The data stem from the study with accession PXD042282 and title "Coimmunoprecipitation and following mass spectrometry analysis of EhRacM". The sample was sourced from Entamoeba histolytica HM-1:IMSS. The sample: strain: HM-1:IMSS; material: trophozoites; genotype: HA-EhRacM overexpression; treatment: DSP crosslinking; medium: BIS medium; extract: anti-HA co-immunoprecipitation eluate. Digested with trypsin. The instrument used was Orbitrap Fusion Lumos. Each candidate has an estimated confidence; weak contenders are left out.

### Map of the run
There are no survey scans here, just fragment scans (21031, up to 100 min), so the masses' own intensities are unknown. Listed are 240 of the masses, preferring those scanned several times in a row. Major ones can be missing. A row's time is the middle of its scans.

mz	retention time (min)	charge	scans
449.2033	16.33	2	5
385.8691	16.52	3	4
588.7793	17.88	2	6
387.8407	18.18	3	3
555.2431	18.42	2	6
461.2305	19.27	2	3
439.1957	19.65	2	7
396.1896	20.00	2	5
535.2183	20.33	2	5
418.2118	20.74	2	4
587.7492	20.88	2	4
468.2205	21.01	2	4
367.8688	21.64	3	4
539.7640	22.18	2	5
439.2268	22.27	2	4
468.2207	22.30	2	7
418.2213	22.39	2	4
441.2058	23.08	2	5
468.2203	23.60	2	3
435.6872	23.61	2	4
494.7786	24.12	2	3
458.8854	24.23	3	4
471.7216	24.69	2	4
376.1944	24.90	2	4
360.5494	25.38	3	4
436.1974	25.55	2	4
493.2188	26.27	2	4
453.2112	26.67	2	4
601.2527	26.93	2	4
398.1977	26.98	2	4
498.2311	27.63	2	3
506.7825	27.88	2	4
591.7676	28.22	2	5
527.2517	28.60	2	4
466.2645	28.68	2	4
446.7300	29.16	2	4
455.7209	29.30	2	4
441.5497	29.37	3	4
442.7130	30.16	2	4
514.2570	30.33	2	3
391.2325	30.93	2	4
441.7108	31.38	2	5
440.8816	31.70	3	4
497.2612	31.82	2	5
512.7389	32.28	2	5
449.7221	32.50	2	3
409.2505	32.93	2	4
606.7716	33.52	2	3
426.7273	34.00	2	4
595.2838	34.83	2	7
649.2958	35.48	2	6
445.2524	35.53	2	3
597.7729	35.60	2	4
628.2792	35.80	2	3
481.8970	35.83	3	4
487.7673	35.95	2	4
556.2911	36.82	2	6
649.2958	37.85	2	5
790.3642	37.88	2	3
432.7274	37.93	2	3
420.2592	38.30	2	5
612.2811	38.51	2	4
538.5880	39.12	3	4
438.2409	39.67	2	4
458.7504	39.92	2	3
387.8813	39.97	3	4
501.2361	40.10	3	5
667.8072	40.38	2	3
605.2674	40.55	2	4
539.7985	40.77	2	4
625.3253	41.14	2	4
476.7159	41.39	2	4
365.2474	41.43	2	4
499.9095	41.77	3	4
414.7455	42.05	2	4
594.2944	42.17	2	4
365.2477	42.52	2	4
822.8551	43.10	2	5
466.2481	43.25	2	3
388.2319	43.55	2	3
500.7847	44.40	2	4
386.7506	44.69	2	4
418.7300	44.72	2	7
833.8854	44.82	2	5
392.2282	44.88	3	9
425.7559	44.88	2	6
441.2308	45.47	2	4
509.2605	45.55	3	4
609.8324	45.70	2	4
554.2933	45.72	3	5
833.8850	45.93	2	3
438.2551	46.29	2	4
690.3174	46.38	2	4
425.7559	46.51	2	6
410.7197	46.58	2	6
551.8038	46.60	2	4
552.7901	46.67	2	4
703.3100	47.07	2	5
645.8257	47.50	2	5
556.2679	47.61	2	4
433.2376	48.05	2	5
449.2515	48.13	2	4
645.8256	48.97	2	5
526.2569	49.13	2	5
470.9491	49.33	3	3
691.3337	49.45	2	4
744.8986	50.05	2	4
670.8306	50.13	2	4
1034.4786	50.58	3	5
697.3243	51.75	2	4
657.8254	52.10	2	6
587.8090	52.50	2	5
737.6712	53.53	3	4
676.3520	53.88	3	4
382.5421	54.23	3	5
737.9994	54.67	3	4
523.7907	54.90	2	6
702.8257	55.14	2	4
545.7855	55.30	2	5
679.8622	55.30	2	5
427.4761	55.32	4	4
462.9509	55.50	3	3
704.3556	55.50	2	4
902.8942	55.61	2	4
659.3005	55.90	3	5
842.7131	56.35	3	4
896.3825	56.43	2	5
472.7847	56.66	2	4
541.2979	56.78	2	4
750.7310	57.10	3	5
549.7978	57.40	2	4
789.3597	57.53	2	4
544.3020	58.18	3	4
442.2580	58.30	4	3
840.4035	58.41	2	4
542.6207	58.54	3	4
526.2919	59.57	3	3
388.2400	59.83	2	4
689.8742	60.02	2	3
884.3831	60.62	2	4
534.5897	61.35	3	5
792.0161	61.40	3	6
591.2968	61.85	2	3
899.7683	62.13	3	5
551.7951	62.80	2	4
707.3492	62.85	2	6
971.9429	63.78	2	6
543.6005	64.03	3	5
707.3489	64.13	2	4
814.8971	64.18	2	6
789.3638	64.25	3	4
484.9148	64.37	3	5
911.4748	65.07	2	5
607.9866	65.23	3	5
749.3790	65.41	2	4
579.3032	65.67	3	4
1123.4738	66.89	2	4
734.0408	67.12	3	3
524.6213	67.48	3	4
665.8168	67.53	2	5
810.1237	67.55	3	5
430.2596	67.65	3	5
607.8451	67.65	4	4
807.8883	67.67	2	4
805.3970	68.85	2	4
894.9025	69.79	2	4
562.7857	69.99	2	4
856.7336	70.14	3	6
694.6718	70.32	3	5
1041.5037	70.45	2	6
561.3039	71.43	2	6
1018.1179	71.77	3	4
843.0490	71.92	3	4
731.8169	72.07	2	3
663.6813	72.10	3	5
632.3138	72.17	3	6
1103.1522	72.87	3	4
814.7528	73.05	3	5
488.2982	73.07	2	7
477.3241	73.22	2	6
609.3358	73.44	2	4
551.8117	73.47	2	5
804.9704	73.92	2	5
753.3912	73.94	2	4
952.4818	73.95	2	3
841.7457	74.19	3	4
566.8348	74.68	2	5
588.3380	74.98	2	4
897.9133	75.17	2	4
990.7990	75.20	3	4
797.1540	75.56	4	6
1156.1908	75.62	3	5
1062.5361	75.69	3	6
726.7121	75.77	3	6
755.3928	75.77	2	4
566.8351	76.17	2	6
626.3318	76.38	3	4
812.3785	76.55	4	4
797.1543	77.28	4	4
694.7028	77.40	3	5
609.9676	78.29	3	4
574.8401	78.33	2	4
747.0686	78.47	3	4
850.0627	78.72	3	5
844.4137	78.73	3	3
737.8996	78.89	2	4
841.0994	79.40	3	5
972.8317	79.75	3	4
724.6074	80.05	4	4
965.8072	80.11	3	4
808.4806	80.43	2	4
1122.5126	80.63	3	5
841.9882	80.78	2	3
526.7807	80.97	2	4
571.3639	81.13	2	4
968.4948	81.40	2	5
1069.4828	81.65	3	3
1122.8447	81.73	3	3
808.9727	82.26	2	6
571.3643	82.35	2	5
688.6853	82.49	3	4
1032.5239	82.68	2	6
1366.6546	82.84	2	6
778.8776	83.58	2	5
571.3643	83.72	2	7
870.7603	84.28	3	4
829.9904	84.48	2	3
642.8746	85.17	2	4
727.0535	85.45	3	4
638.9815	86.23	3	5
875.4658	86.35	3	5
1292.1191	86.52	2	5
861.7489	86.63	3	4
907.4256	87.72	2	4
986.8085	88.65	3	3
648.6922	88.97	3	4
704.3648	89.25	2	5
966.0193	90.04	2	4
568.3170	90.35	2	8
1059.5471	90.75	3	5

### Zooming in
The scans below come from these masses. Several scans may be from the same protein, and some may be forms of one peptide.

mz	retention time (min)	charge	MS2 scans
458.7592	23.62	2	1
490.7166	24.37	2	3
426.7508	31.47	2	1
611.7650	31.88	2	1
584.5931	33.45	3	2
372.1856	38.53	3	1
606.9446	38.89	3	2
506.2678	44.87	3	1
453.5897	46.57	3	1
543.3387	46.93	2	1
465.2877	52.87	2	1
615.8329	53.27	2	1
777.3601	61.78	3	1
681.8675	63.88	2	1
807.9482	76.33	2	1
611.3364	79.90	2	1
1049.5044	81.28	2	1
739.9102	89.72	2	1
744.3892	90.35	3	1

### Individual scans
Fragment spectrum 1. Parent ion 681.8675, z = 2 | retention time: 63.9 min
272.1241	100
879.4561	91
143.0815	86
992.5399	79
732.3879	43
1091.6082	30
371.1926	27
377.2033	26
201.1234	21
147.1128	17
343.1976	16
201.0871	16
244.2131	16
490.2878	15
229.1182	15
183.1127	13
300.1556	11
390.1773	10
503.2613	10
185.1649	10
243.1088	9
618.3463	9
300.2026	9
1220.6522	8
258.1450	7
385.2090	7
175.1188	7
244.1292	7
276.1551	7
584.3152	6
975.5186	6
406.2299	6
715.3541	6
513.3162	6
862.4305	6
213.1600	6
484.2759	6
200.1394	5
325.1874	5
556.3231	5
Call: AAEVLFNQLTEK
Estimated probability: 0.99
From: Cortexillin, putative (EHI_104560, B1N341)
Fragment matches: b2+ at 143.08, y1+ at 147.11, internal-VL-CO at 185.16, internal-AE at 201.09, internal-EV-CO at 201.12, internal-VL at 213.16, internal-EV at 229.12, internal-NQ at 243.11, a3+ at 244.13, y2-H2O+ at 258.15, b3+ at 272.12, y2+ at 276.16, internal-AEV at 300.16, a4+ at 343.20, b4+ at 371.19, y3+ at 377.20, internal-FNQ at 390.18, b5+ at 484.28, y4+ at 490.29, internal-LFNQ at 503.26, y5+ at 618.35, y6+ at 732.39, y7-NH3+ at 862.43, y7+ at 879.46, y8-NH3+ at 975.52, y8+ at 992.54, y9+ at 1091.61, y10+ at 1220.65

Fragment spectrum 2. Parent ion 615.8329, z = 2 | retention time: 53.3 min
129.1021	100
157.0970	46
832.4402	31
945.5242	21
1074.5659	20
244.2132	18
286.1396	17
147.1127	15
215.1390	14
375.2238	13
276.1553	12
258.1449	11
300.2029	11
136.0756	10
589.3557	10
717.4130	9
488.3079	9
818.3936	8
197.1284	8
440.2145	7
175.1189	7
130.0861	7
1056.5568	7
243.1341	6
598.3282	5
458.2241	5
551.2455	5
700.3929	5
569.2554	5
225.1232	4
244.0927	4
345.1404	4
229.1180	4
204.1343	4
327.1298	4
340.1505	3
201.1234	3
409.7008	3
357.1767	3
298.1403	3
Call: GVELDQTLVEK
Estimated probability: 0.99
From: Cortexillin, putative (EHI_104560, B1N341)
Fragment matches: a2+ at 129.10, y1-NH3+ at 130.09, y1+ at 147.11, b2+ at 157.10, internal-TL-H2O at 197.13, internal-VE-CO at 201.12, internal-TL at 215.14, internal-EL-H2O at 225.12, internal-VE at 229.12, internal-EL at 243.13, internal-DQ at 244.09, a3+ at 258.14, y2+ at 276.16, b3+ at 286.14, internal-DQT-H2O at 327.13, internal-DQT at 345.14, internal-LDQ at 357.18, y3+ at 375.22, internal-LDQT at 458.22, y4+ at 488.31, y5+ at 589.36, y6-NH3+ at 700.39, y6+ at 717.41, y7+ at 832.44, y8+ at 945.52, y9-H2O+ at 1056.56, y9+ at 1074.57

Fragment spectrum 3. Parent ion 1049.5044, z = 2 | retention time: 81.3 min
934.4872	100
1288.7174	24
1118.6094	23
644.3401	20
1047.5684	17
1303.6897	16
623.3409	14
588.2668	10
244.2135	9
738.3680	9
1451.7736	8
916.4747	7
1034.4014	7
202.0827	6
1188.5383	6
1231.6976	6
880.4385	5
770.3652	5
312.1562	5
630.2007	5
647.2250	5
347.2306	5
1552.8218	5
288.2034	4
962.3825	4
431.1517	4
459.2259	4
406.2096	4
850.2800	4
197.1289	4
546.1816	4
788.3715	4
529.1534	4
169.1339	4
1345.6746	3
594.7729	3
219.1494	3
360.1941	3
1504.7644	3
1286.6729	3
Call: NSDNDTYGLAIPVDFESLK
Estimated probability: 0.99
From: Protein BCP1 (EHI_107330, C4M174)
Fragment matches: internal-PV-CO at 169.13, internal-PV at 197.13, b2+ at 202.08, internal-PVD at 312.16, y3+ at 347.23, b4+ at 431.15, internal-PVDF at 459.23, b5-NH3+ at 529.15, b5+ at 546.18, internal-PVDFE at 588.27, y5+ at 623.34, b6-NH3+ at 630.20, b6+ at 647.23, y6+ at 738.37, b8-NH3+ at 850.28, y8-H2O+ at 916.47, y8+ at 934.49, b9-H2O+ at 962.38, b10-NH3+ at 1034.40, y9+ at 1047.57, y10+ at 1118.61, y11+ at 1231.70, y12+ at 1288.72, y13+ at 1451.77, y14+ at 1552.82

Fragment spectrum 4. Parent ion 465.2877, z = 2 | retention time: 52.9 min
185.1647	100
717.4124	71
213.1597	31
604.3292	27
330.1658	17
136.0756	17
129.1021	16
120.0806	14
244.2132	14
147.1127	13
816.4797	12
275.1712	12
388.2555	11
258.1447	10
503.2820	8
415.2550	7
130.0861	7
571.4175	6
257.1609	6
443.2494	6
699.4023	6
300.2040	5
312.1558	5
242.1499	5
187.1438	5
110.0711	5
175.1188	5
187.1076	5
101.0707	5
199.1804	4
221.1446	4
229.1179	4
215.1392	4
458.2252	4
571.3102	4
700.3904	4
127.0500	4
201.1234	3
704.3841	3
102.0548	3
Call: LVLTDLQK
Estimated probability: 0.99
From: Cortexillin, putative (EHI_104560, B1N341)
Fragment matches: imm. Q at 101.07, y1-H2O+ at 129.10, y1-NH3+ at 130.09, y1+ at 147.11, a2+ at 185.16, internal-LT-CO at 187.14, internal-DL-CO at 201.12, b2+ at 213.16, internal-LT at 215.14, internal-DL at 229.12, internal-LQ at 242.15, y2-H2O+ at 257.16, y2-NH3+ at 258.14, y2+ at 275.17, internal-LTD-H2O at 312.16, internal-LTD at 330.17, y3+ at 388.26, internal-LTDL at 443.25, internal-TDLQ at 458.23, y4+ at 503.28, y5+ at 604.33, y6-H2O+ at 699.40, y6-NH3+ at 700.39, y6+ at 717.41, y7+ at 816.48

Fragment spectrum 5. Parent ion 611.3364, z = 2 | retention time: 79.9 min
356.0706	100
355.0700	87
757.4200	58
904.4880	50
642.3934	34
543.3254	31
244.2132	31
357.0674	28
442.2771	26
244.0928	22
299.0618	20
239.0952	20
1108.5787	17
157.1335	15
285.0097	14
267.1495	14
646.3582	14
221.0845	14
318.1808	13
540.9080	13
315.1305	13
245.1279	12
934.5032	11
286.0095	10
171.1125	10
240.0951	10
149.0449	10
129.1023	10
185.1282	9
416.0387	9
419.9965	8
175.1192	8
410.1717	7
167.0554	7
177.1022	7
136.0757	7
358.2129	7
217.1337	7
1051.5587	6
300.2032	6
Call: LGFFDVTPLGR
Estimated probability: 0.99
From: ATP-binding cassette protein, putative (EHI_178580, B1N2M5)
Fragment matches: b2+ at 171.11, y1+ at 175.12, b3+ at 318.18, internal-FFD at 410.17, y4+ at 442.28, y5+ at 543.33, y6+ at 642.39, y7+ at 757.42, y8+ at 904.49, y9+ at 1051.56, y10+ at 1108.58

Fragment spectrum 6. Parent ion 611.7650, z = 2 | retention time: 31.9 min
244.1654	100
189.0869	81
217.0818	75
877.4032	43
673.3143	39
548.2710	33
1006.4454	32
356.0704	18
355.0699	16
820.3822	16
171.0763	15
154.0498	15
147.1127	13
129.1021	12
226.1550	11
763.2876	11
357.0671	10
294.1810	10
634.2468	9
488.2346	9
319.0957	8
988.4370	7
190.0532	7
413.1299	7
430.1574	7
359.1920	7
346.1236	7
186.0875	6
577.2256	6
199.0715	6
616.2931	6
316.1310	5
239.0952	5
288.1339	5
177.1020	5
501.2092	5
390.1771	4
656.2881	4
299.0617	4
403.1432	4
Call: SEEGFGQEDPK
Estimated probability: 0.99
From: Cortexillin, putative (EHI_104560, B1N341)
Fragment matches: y1-H2O+ at 129.10, y1+ at 147.11, internal-GQ at 186.09, a2+ at 189.09, b2-H2O+ at 199.07, b2+ at 217.08, y2-H2O+ at 226.16, y2+ at 244.17, b3+ at 346.12, y3+ at 359.19, internal-GFGQ at 390.18, b4+ at 403.14, internal-GQED at 430.16, y4+ at 488.23, y5+ at 616.29, y6-NH3+ at 656.29, y6+ at 673.31, y7+ at 820.38, y8+ at 877.40, y9-H2O+ at 988.44, y9+ at 1006.45

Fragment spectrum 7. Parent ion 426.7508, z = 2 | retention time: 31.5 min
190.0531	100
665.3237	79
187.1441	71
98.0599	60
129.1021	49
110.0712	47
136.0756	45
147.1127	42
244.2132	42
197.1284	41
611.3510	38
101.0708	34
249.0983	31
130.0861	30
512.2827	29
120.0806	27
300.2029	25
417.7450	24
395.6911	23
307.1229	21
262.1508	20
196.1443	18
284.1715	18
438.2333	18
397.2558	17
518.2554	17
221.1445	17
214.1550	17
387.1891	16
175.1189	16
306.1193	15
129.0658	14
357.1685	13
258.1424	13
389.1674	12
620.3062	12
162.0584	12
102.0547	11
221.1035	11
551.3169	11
Call: QIVDLHK
Estimated probability: 0.99
From: Cortexillin, putative (EHI_104560, B1N341)
Fragment matches: a1+ at 101.07, imm. H at 110.07, y1-H2O+ at 129.10, y1-NH3+ at 130.09, y1+ at 147.11, a2+ at 214.16, y2+ at 284.17, y3+ at 397.26, p-H2O++ at 417.75, b4-H2O+ at 438.23, y4+ at 512.28, b5-H2O+ at 551.32, y5+ at 611.35

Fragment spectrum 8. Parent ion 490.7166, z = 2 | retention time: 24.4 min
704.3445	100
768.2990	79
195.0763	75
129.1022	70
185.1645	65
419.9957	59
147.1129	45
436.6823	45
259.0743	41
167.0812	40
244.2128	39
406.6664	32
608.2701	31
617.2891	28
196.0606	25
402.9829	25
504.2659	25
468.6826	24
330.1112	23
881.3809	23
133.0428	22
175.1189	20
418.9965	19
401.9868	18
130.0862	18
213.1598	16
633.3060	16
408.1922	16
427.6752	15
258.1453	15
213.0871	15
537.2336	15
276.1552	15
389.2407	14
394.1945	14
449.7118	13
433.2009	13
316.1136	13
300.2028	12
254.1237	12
Call: EM[Oxidation]AEDLEK
Estimated probability: 0.99
From: Cortexillin, putative (EHI_104560, B1N341)
Fragment matches: y1-H2O+ at 129.10, y1-NH3+ at 130.09, y1+ at 147.11, b2-CH4SO+ at 213.09, y2-H2O+ at 258.15, b2-H2O+ at 259.07, y2+ at 276.16, internal-AED at 316.11, b3-H2O+ at 330.11, y3+ at 389.24, y4+ at 504.27, y5+ at 633.31, y6+ at 704.34
Probably mixed in: VLC[Carbamidomethyl]AEC[Carbamidomethyl]TK, 2+, precursor 490.73. Ions: b2+ at 213.16, y3+ at 408.19, y4+ at 537.23, y5+ at 608.27, y6+ at 768.30, y7+ at 881.38

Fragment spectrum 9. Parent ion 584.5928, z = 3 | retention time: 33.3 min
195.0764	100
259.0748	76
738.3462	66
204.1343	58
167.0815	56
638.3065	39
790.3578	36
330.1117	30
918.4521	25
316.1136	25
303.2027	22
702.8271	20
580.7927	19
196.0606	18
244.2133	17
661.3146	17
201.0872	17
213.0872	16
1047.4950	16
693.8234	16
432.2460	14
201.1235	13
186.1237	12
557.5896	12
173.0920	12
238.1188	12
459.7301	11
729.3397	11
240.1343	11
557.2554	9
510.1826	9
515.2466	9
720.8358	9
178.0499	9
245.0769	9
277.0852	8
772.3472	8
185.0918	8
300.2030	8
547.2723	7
Call: EM[Oxidation]AEDLEKENDEVGK
Estimated probability: 0.99
From: Cortexillin, putative (EHI_104560, B1N341)
Fragment matches: internal-AE-CO at 173.09, y2-H2O+ at 186.12, internal-AE at 201.09, y2+ at 204.13, b2-CH4SO+ at 213.09, internal-ED at 245.08, b2-H2O+ at 259.07, b2+ at 277.09, y3+ at 303.20, internal-AED at 316.11, b3-H2O+ at 330.11, y4+ at 432.25, y8++ at 459.73, y9-H2O++ at 515.25, y5+ at 547.27, y10++ at 580.79, y11++ at 638.31, y6+ at 661.31, y12-H2O++ at 693.82, y12++ at 702.83, y13-H2O++ at 729.34, y13++ at 738.35, y7-H2O+ at 772.35, y7+ at 790.36, y8+ at 918.45, y9+ at 1047.50

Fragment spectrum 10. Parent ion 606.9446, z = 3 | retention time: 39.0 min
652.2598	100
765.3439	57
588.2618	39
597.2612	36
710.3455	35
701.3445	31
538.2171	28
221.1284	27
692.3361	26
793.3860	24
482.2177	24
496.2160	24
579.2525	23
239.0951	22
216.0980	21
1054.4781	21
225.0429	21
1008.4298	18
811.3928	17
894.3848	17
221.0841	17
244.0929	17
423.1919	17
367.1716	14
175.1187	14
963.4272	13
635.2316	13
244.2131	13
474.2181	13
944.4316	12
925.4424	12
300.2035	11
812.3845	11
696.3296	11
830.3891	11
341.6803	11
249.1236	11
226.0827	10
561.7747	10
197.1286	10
Call: TQHETLTNELNDM[Oxidation]EK
Estimated probability: 0.99
From: Cortexillin, putative (EHI_104560, B1N341)
Fragment matches: internal-TN at 216.10, internal-NE-H2O at 226.08, internal-NE at 244.09, b3+ at 367.17, y3+ at 423.19, y4-CH4SO+ at 474.22, b4+ at 496.22, y4+ at 538.22, b5-H2O+ at 579.25, y5-CH4SO+ at 588.26, b5+ at 597.26, y5-NH3+ at 635.23, y5+ at 652.26, b6-H2O+ at 692.34, y6-CH4SO+ at 701.34, b6+ at 710.35, y6+ at 765.34, b7-H2O+ at 793.39, b7+ at 811.39, y7-CH4SO+ at 830.39, y7+ at 894.38, b8+ at 925.44, y8-CH4SO+ at 944.43, y8+ at 1008.43, b9+ at 1054.48

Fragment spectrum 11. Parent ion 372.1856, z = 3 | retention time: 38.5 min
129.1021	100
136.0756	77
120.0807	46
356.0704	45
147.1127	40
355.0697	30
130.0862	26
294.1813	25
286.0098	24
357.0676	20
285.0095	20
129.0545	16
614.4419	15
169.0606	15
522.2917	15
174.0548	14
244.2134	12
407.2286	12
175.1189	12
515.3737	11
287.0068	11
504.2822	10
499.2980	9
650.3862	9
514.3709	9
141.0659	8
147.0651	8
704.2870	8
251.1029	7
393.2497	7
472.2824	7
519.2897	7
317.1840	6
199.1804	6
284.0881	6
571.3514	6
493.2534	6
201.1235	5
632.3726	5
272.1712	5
Call: EGDYKEVFK
Estimated probability: 0.99
From: Cortexillin, putative (EHI_104560, B1N341)
Fragment matches: imm. F at 120.08, y1-H2O+ at 129.10, y1-NH3+ at 130.09, imm. Y at 136.08, y1+ at 147.11, b2-H2O+ at 169.06, b3-H2O+ at 284.09, y2+ at 294.18, y5-NH3++ at 317.18, y3+ at 393.25, y6++ at 407.23, y8++ at 493.25, y4-H2O+ at 504.28, y4+ at 522.29, y5-H2O+ at 632.37, y5+ at 650.39, b6-H2O+ at 704.29

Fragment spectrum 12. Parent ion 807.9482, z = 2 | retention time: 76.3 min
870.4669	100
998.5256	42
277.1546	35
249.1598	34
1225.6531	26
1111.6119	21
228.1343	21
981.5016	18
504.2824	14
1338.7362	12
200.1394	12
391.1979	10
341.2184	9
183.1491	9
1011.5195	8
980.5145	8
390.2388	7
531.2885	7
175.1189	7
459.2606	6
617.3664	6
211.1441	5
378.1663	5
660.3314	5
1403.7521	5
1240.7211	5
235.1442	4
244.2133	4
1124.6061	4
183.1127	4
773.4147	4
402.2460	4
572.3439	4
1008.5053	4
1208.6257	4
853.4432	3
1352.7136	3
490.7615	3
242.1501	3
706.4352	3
Call: LYLNIQPLEENLR
Estimated probability: 0.99
From: Cortexillin, putative (EHI_104560, B1N341)
Fragment matches: y1+ at 175.12, internal-PL-CO at 183.15, internal-LN-CO at 200.14, internal-PL at 211.14, internal-LN at 228.13, internal-IQ at 242.15, a2+ at 249.16, b2+ at 277.15, internal-LNI at 341.22, b3+ at 390.24, internal-YLN at 391.20, y3+ at 402.25, y8-H2O++ at 490.76, b4+ at 504.28, y4+ at 531.29, b5+ at 617.37, y5+ at 660.33, y6+ at 773.41, y7-NH3+ at 853.44, y7+ at 870.47, y8-H2O+ at 980.51, y8-NH3+ at 981.50, y8+ at 998.53, y9+ at 1111.61, y10-NH3+ at 1208.63, y10+ at 1225.65, y11+ at 1338.74

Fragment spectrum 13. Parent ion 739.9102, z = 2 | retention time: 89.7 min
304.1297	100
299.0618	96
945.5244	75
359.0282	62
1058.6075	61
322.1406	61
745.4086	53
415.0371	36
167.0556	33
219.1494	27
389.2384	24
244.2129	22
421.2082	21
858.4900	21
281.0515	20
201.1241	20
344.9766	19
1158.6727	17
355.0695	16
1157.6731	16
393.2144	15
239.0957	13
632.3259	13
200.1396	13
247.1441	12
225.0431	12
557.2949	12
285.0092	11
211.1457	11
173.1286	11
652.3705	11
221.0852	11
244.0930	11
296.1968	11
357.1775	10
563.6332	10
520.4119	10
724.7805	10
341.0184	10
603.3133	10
Call: SSFVLSILNELEK
Estimated probability: 0.99
From: ATP-binding cassette protein, putative (EHI_178580, B1N2M5)
Fragment matches: internal-LS-CO at 173.13, internal-LS at 201.12, internal-FV-CO at 219.15, internal-NE at 244.09, internal-FV at 247.14, b3-H2O+ at 304.13, b3+ at 322.14, internal-LNE at 357.18, y3+ at 389.24, a4+ at 393.21, b4+ at 421.21, b6-H2O+ at 603.31, y5+ at 632.33, y6+ at 745.41, y7+ at 858.49, y8+ at 945.52, y9+ at 1058.61, y10+ at 1157.67, y10+ 13C at 1158.67

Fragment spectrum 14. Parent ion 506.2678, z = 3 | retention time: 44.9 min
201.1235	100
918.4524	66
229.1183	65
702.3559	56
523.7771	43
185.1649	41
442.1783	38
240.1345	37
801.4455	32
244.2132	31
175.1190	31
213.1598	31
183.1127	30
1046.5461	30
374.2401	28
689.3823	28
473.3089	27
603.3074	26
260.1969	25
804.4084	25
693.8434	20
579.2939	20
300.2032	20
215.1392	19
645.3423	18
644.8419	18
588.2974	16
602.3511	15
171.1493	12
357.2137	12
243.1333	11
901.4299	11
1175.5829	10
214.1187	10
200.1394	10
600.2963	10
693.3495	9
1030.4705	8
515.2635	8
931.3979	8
Call: IDLEKNDSEVNLK
Estimated probability: 0.99
From: Cortexillin, putative (EHI_104560, B1N341)
Fragment matches: a2+ at 201.12, internal-VN at 214.12, internal-LE-CO at 215.14, b2+ at 229.12, internal-LE at 243.13, y2+ at 260.20, y3-NH3+ at 357.21, y3+ at 374.24, y4+ at 473.31, y9-NH3++ at 515.26, y9++ at 523.78, y10-H2O++ at 579.29, y10++ at 588.30, y5+ at 602.35, y11++ at 644.84, y11++ 13C at 645.34, y6+ at 689.38, y12-H2O++ at 693.35, y12-NH3++ at 693.84, y12++ at 702.36, y7+ at 804.41, y8-NH3+ at 901.43, y8+ at 918.45, y9+ at 1046.55, y10+ at 1175.58

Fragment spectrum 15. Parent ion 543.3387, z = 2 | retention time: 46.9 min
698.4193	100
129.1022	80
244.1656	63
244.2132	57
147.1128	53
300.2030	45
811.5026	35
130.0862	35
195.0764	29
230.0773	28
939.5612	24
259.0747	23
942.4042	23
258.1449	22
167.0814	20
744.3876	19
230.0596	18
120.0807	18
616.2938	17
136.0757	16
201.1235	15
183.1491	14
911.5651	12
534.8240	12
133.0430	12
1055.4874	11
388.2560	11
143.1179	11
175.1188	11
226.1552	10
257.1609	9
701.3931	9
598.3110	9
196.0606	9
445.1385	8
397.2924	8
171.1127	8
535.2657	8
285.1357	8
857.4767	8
Call: RLVLTDLQK
Estimated probability: 0.90
From: Cortexillin, putative (EHI_104560, B1N341)
Fragment matches: y1-H2O+ at 129.10, y1-NH3+ at 130.09, y1+ at 147.11, y2-H2O+ at 257.16, y2-NH3+ at 258.14, y3+ at 388.26, p-NH3++ at 534.82, b6+ at 698.42, b7+ at 811.50, a8+ at 911.57, b8+ at 939.56

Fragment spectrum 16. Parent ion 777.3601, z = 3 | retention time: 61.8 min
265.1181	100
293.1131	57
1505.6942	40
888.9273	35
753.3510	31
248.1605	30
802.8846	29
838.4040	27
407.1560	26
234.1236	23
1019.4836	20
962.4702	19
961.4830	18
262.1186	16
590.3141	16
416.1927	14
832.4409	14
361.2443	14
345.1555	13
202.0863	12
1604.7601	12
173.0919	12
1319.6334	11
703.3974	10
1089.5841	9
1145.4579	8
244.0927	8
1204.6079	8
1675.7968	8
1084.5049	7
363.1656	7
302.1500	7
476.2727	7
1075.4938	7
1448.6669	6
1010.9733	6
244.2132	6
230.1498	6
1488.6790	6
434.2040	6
Call: YENFTAVGEDDKEEINDLTK
Estimated probability: 0.99
From: Cortexillin, putative (EHI_104560, B1N341)
Fragment matches: internal-TA at 173.09, y2-H2O+ at 230.15, internal-NF-CO at 234.12, internal-EN at 244.09, y2+ at 248.16, internal-NF at 262.12, a2+ at 265.12, b2+ at 293.11, internal-NFT-H2O at 345.16, y3+ at 361.24, internal-NFT at 363.17, b3+ at 407.16, internal-NFTA at 434.20, y4+ at 476.27, y5+ at 590.31, y6+ at 703.40, y13++ at 753.35, y14++ at 802.88, y7+ at 832.44, y15++ at 838.40, y16++ at 888.93, y8+ at 961.48, y17++ at 962.47, y18-NH3++ at 1010.97, y18++ at 1019.48, y19-NH3++ at 1075.49, y9+ at 1089.58, y10+ at 1204.61, y11+ at 1319.63, y12+ at 1448.67, y13-NH3+ at 1488.68, y13+ at 1505.69, y14+ at 1604.76, y15+ at 1675.80

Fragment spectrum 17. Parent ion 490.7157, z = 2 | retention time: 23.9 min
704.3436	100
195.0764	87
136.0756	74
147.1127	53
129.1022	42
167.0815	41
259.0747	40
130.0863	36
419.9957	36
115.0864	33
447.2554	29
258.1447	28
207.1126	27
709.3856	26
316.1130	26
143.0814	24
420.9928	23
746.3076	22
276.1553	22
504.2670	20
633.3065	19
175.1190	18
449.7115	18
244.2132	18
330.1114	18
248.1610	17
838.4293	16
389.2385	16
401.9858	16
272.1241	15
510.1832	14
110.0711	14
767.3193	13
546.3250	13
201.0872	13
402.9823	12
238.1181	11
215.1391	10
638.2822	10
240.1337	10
The same precursor as scan 8 and at about the same time. The peaks in common include scan 8's y1+, y2+, y3+, y4+, y5+ and y6+.
Call: EM[Oxidation]AEDLEK
Estimated probability: 0.99
From: Cortexillin, putative (EHI_104560, B1N341)
Fragment matches: y1-H2O+ at 129.10, y1-NH3+ at 130.09, y1+ at 147.11, y2-H2O+ at 258.14, b2-H2O+ at 259.07, y2+ at 276.16, internal-AED at 316.11, b3-H2O+ at 330.11, y3+ at 389.24, y4+ at 504.27, y5+ at 633.31, y6+ at 704.34
Probably mixed in: AAEYVAQTK, 2+, precursor 490.76. Ions: b2+ at 143.08, y2+ at 248.16, b3+ at 272.12, y4+ at 447.26, y5+ at 546.33, y6+ at 709.39, y7+ at 838.43

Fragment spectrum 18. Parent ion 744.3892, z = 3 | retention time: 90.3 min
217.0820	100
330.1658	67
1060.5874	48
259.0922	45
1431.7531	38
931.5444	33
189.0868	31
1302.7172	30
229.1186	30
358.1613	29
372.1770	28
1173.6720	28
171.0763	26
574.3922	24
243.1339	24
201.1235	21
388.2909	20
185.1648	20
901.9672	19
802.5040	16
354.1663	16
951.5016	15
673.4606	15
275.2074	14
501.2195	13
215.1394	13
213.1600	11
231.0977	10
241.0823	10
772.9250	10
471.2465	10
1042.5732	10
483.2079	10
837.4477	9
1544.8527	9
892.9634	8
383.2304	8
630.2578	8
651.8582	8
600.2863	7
Call: TDLVEEIEELEEEVSVLKK
Estimated probability: 0.99
From: Cortexillin, putative (EHI_104560, B1N341)
Fragment matches: internal-LV-CO at 185.16, a2+ at 189.09, internal-DL-CO at 201.12, internal-LV at 213.16, internal-EI-CO at 215.14, b2+ at 217.08, internal-DL at 229.12, internal-EE-CO at 231.10, internal-EE-H2O at 241.08, internal-EI at 243.13, internal-EE at 259.09, y2+ at 275.21, b3+ at 330.17, internal-EEI-H2O at 354.17, internal-VEE at 358.16, internal-EEI at 372.18, y3+ at 388.29, internal-LVEE at 471.25, internal-EEIE at 501.22, y5+ at 574.39, y11++ at 651.86, y6+ at 673.46, y13++ at 772.93, y7+ at 802.50, y14++ at 837.45, y15-H2O++ at 892.96, y15++ at 901.97, y8+ at 931.54, y16++ at 951.50, y9-H2O+ at 1042.57, y9+ at 1060.59, y10+ at 1173.67, y11+ at 1302.72, y12+ at 1431.75, y13+ at 1544.85

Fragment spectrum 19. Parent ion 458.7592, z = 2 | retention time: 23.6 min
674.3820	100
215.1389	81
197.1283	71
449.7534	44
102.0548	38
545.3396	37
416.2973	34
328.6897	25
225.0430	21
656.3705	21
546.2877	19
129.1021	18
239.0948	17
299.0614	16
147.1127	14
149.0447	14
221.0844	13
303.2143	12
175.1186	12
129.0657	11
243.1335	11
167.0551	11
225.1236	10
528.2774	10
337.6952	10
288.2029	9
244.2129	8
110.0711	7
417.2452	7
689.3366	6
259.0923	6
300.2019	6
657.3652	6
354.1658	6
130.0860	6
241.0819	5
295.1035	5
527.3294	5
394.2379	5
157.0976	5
Call: EIEELRK
Estimated probability: 0.45
Alternatives: EIEEIRK, 0.45
From: Cortexillin, putative (EHI_104560, B1N341)
Fragment matches for the first candidate: a1+ at 102.05, y1-H2O+ at 129.10, y1-NH3+ at 130.09, y1+ at 147.11, a2+ at 215.14, b2-H2O+ at 225.12, internal-EE-H2O at 241.08, b2+ at 243.13, internal-EE at 259.09, y2+ at 303.21, y5-H2O++ at 328.69, y5++ at 337.70, b3-H2O+ at 354.17, y6++ at 394.24, y3+ at 416.30, p-H2O++ at 449.75, y4-H2O+ at 527.33, internal-EELR at 528.28, y4+ at 545.34, y5-H2O+ at 656.37, y5+ at 674.38

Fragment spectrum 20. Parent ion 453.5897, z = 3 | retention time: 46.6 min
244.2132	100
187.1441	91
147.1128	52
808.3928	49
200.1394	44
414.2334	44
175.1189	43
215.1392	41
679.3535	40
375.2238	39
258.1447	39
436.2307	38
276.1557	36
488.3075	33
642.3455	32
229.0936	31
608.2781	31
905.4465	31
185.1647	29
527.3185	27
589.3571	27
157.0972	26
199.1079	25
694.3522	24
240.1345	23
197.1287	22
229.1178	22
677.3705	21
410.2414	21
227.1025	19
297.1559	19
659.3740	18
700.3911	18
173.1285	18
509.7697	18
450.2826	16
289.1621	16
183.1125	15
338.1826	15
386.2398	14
Against scan 2, the neutral mass is about 128.10 Da heavier. The peaks in common include scan 2's y1+, y2+, y3+, y4+ and y5+. Shifted by that mass: that scan's b3+ to 414.23 (b4+ here).
Call: KGVELDQTLVEK
Estimated probability: 0.90
From: Cortexillin, putative (EHI_104560, B1N341)
Fragment matches: y1+ at 147.11, b4-NH3++ at 199.11, y2-H2O+ at 258.14, y2+ at 276.16, y3+ at 375.22, a4+ at 386.24, b4+ at 414.23, b8++ at 436.23, y4+ at 488.31, b5+ at 527.32, y5+ at 589.36, b6+ at 642.35, y6-NH3+ at 700.39
Probably mixed in: GGNILPENDFKR, 3+, precursor 453.91. Ions: y1+ at 175.12, b3+ at 229.09, y3+ at 450.28, y5+ at 679.35, y6+ at 808.39, y7+ at 905.45

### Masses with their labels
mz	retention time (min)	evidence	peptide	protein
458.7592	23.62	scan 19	EIEELRK (I or L uncertain)	Cortexillin, putative (B1N341)
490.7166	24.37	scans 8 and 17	EM[Oxidation]AEDLEK	Cortexillin, putative (B1N341)
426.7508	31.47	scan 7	QIVDLHK	Cortexillin, putative (B1N341)
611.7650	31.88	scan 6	SEEGFGQEDPK	Cortexillin, putative (B1N341)
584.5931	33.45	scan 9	EM[Oxidation]AEDLEKENDEVGK	Cortexillin, putative (B1N341)
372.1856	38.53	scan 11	EGDYKEVFK	Cortexillin, putative (B1N341)
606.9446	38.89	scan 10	TQHETLTNELNDM[Oxidation]EK	Cortexillin, putative (B1N341)
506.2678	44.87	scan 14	IDLEKNDSEVNLK	Cortexillin, putative (B1N341)
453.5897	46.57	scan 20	KGVELDQTLVEK	Cortexillin, putative (B1N341)
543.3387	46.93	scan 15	RLVLTDLQK	Cortexillin, putative (B1N341)
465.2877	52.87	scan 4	LVLTDLQK	Cortexillin, putative (B1N341)
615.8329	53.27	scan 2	GVELDQTLVEK	Cortexillin, putative (B1N341)
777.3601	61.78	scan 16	YENFTAVGEDDKEEINDLTK	Cortexillin, putative (B1N341)
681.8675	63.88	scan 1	AAEVLFNQLTEK	Cortexillin, putative (B1N341)
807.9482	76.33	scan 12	LYLNIQPLEENLR	Cortexillin, putative (B1N341)
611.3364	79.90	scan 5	LGFFDVTPLGR	ATP-binding cassette protein, putative (B1N2M5)
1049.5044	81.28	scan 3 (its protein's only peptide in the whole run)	NSDNDTYGLAIPVDFESLK	Protein BCP1 (C4M174) (rests on one peptide)
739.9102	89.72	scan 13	SSFVLSILNELEK	ATP-binding cassette protein, putative (B1N2M5)
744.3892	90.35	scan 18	TDLVEEIEELEEEVSVLKK	Cortexillin, putative (B1N341)

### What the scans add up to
- Scans 1, 2, 4, 6, 7, 8, 9, 10, 11, 12, 14, 15, 16, 17, 18, 19 and 20: 16 peptides of Cortexillin, putative (EHI_104560, B1N341). These scans cover residues 279-293, 299-319, 326-377, 416-434, 459-471, 473-479, 486-496 and 505-528 of its 560 residues.
- Scans 5 and 13: 2 peptides of ATP-binding cassette protein, putative (EHI_178580, B1N2M5). These scans cover residues 471-483 and 792-802 of its 1358 residues.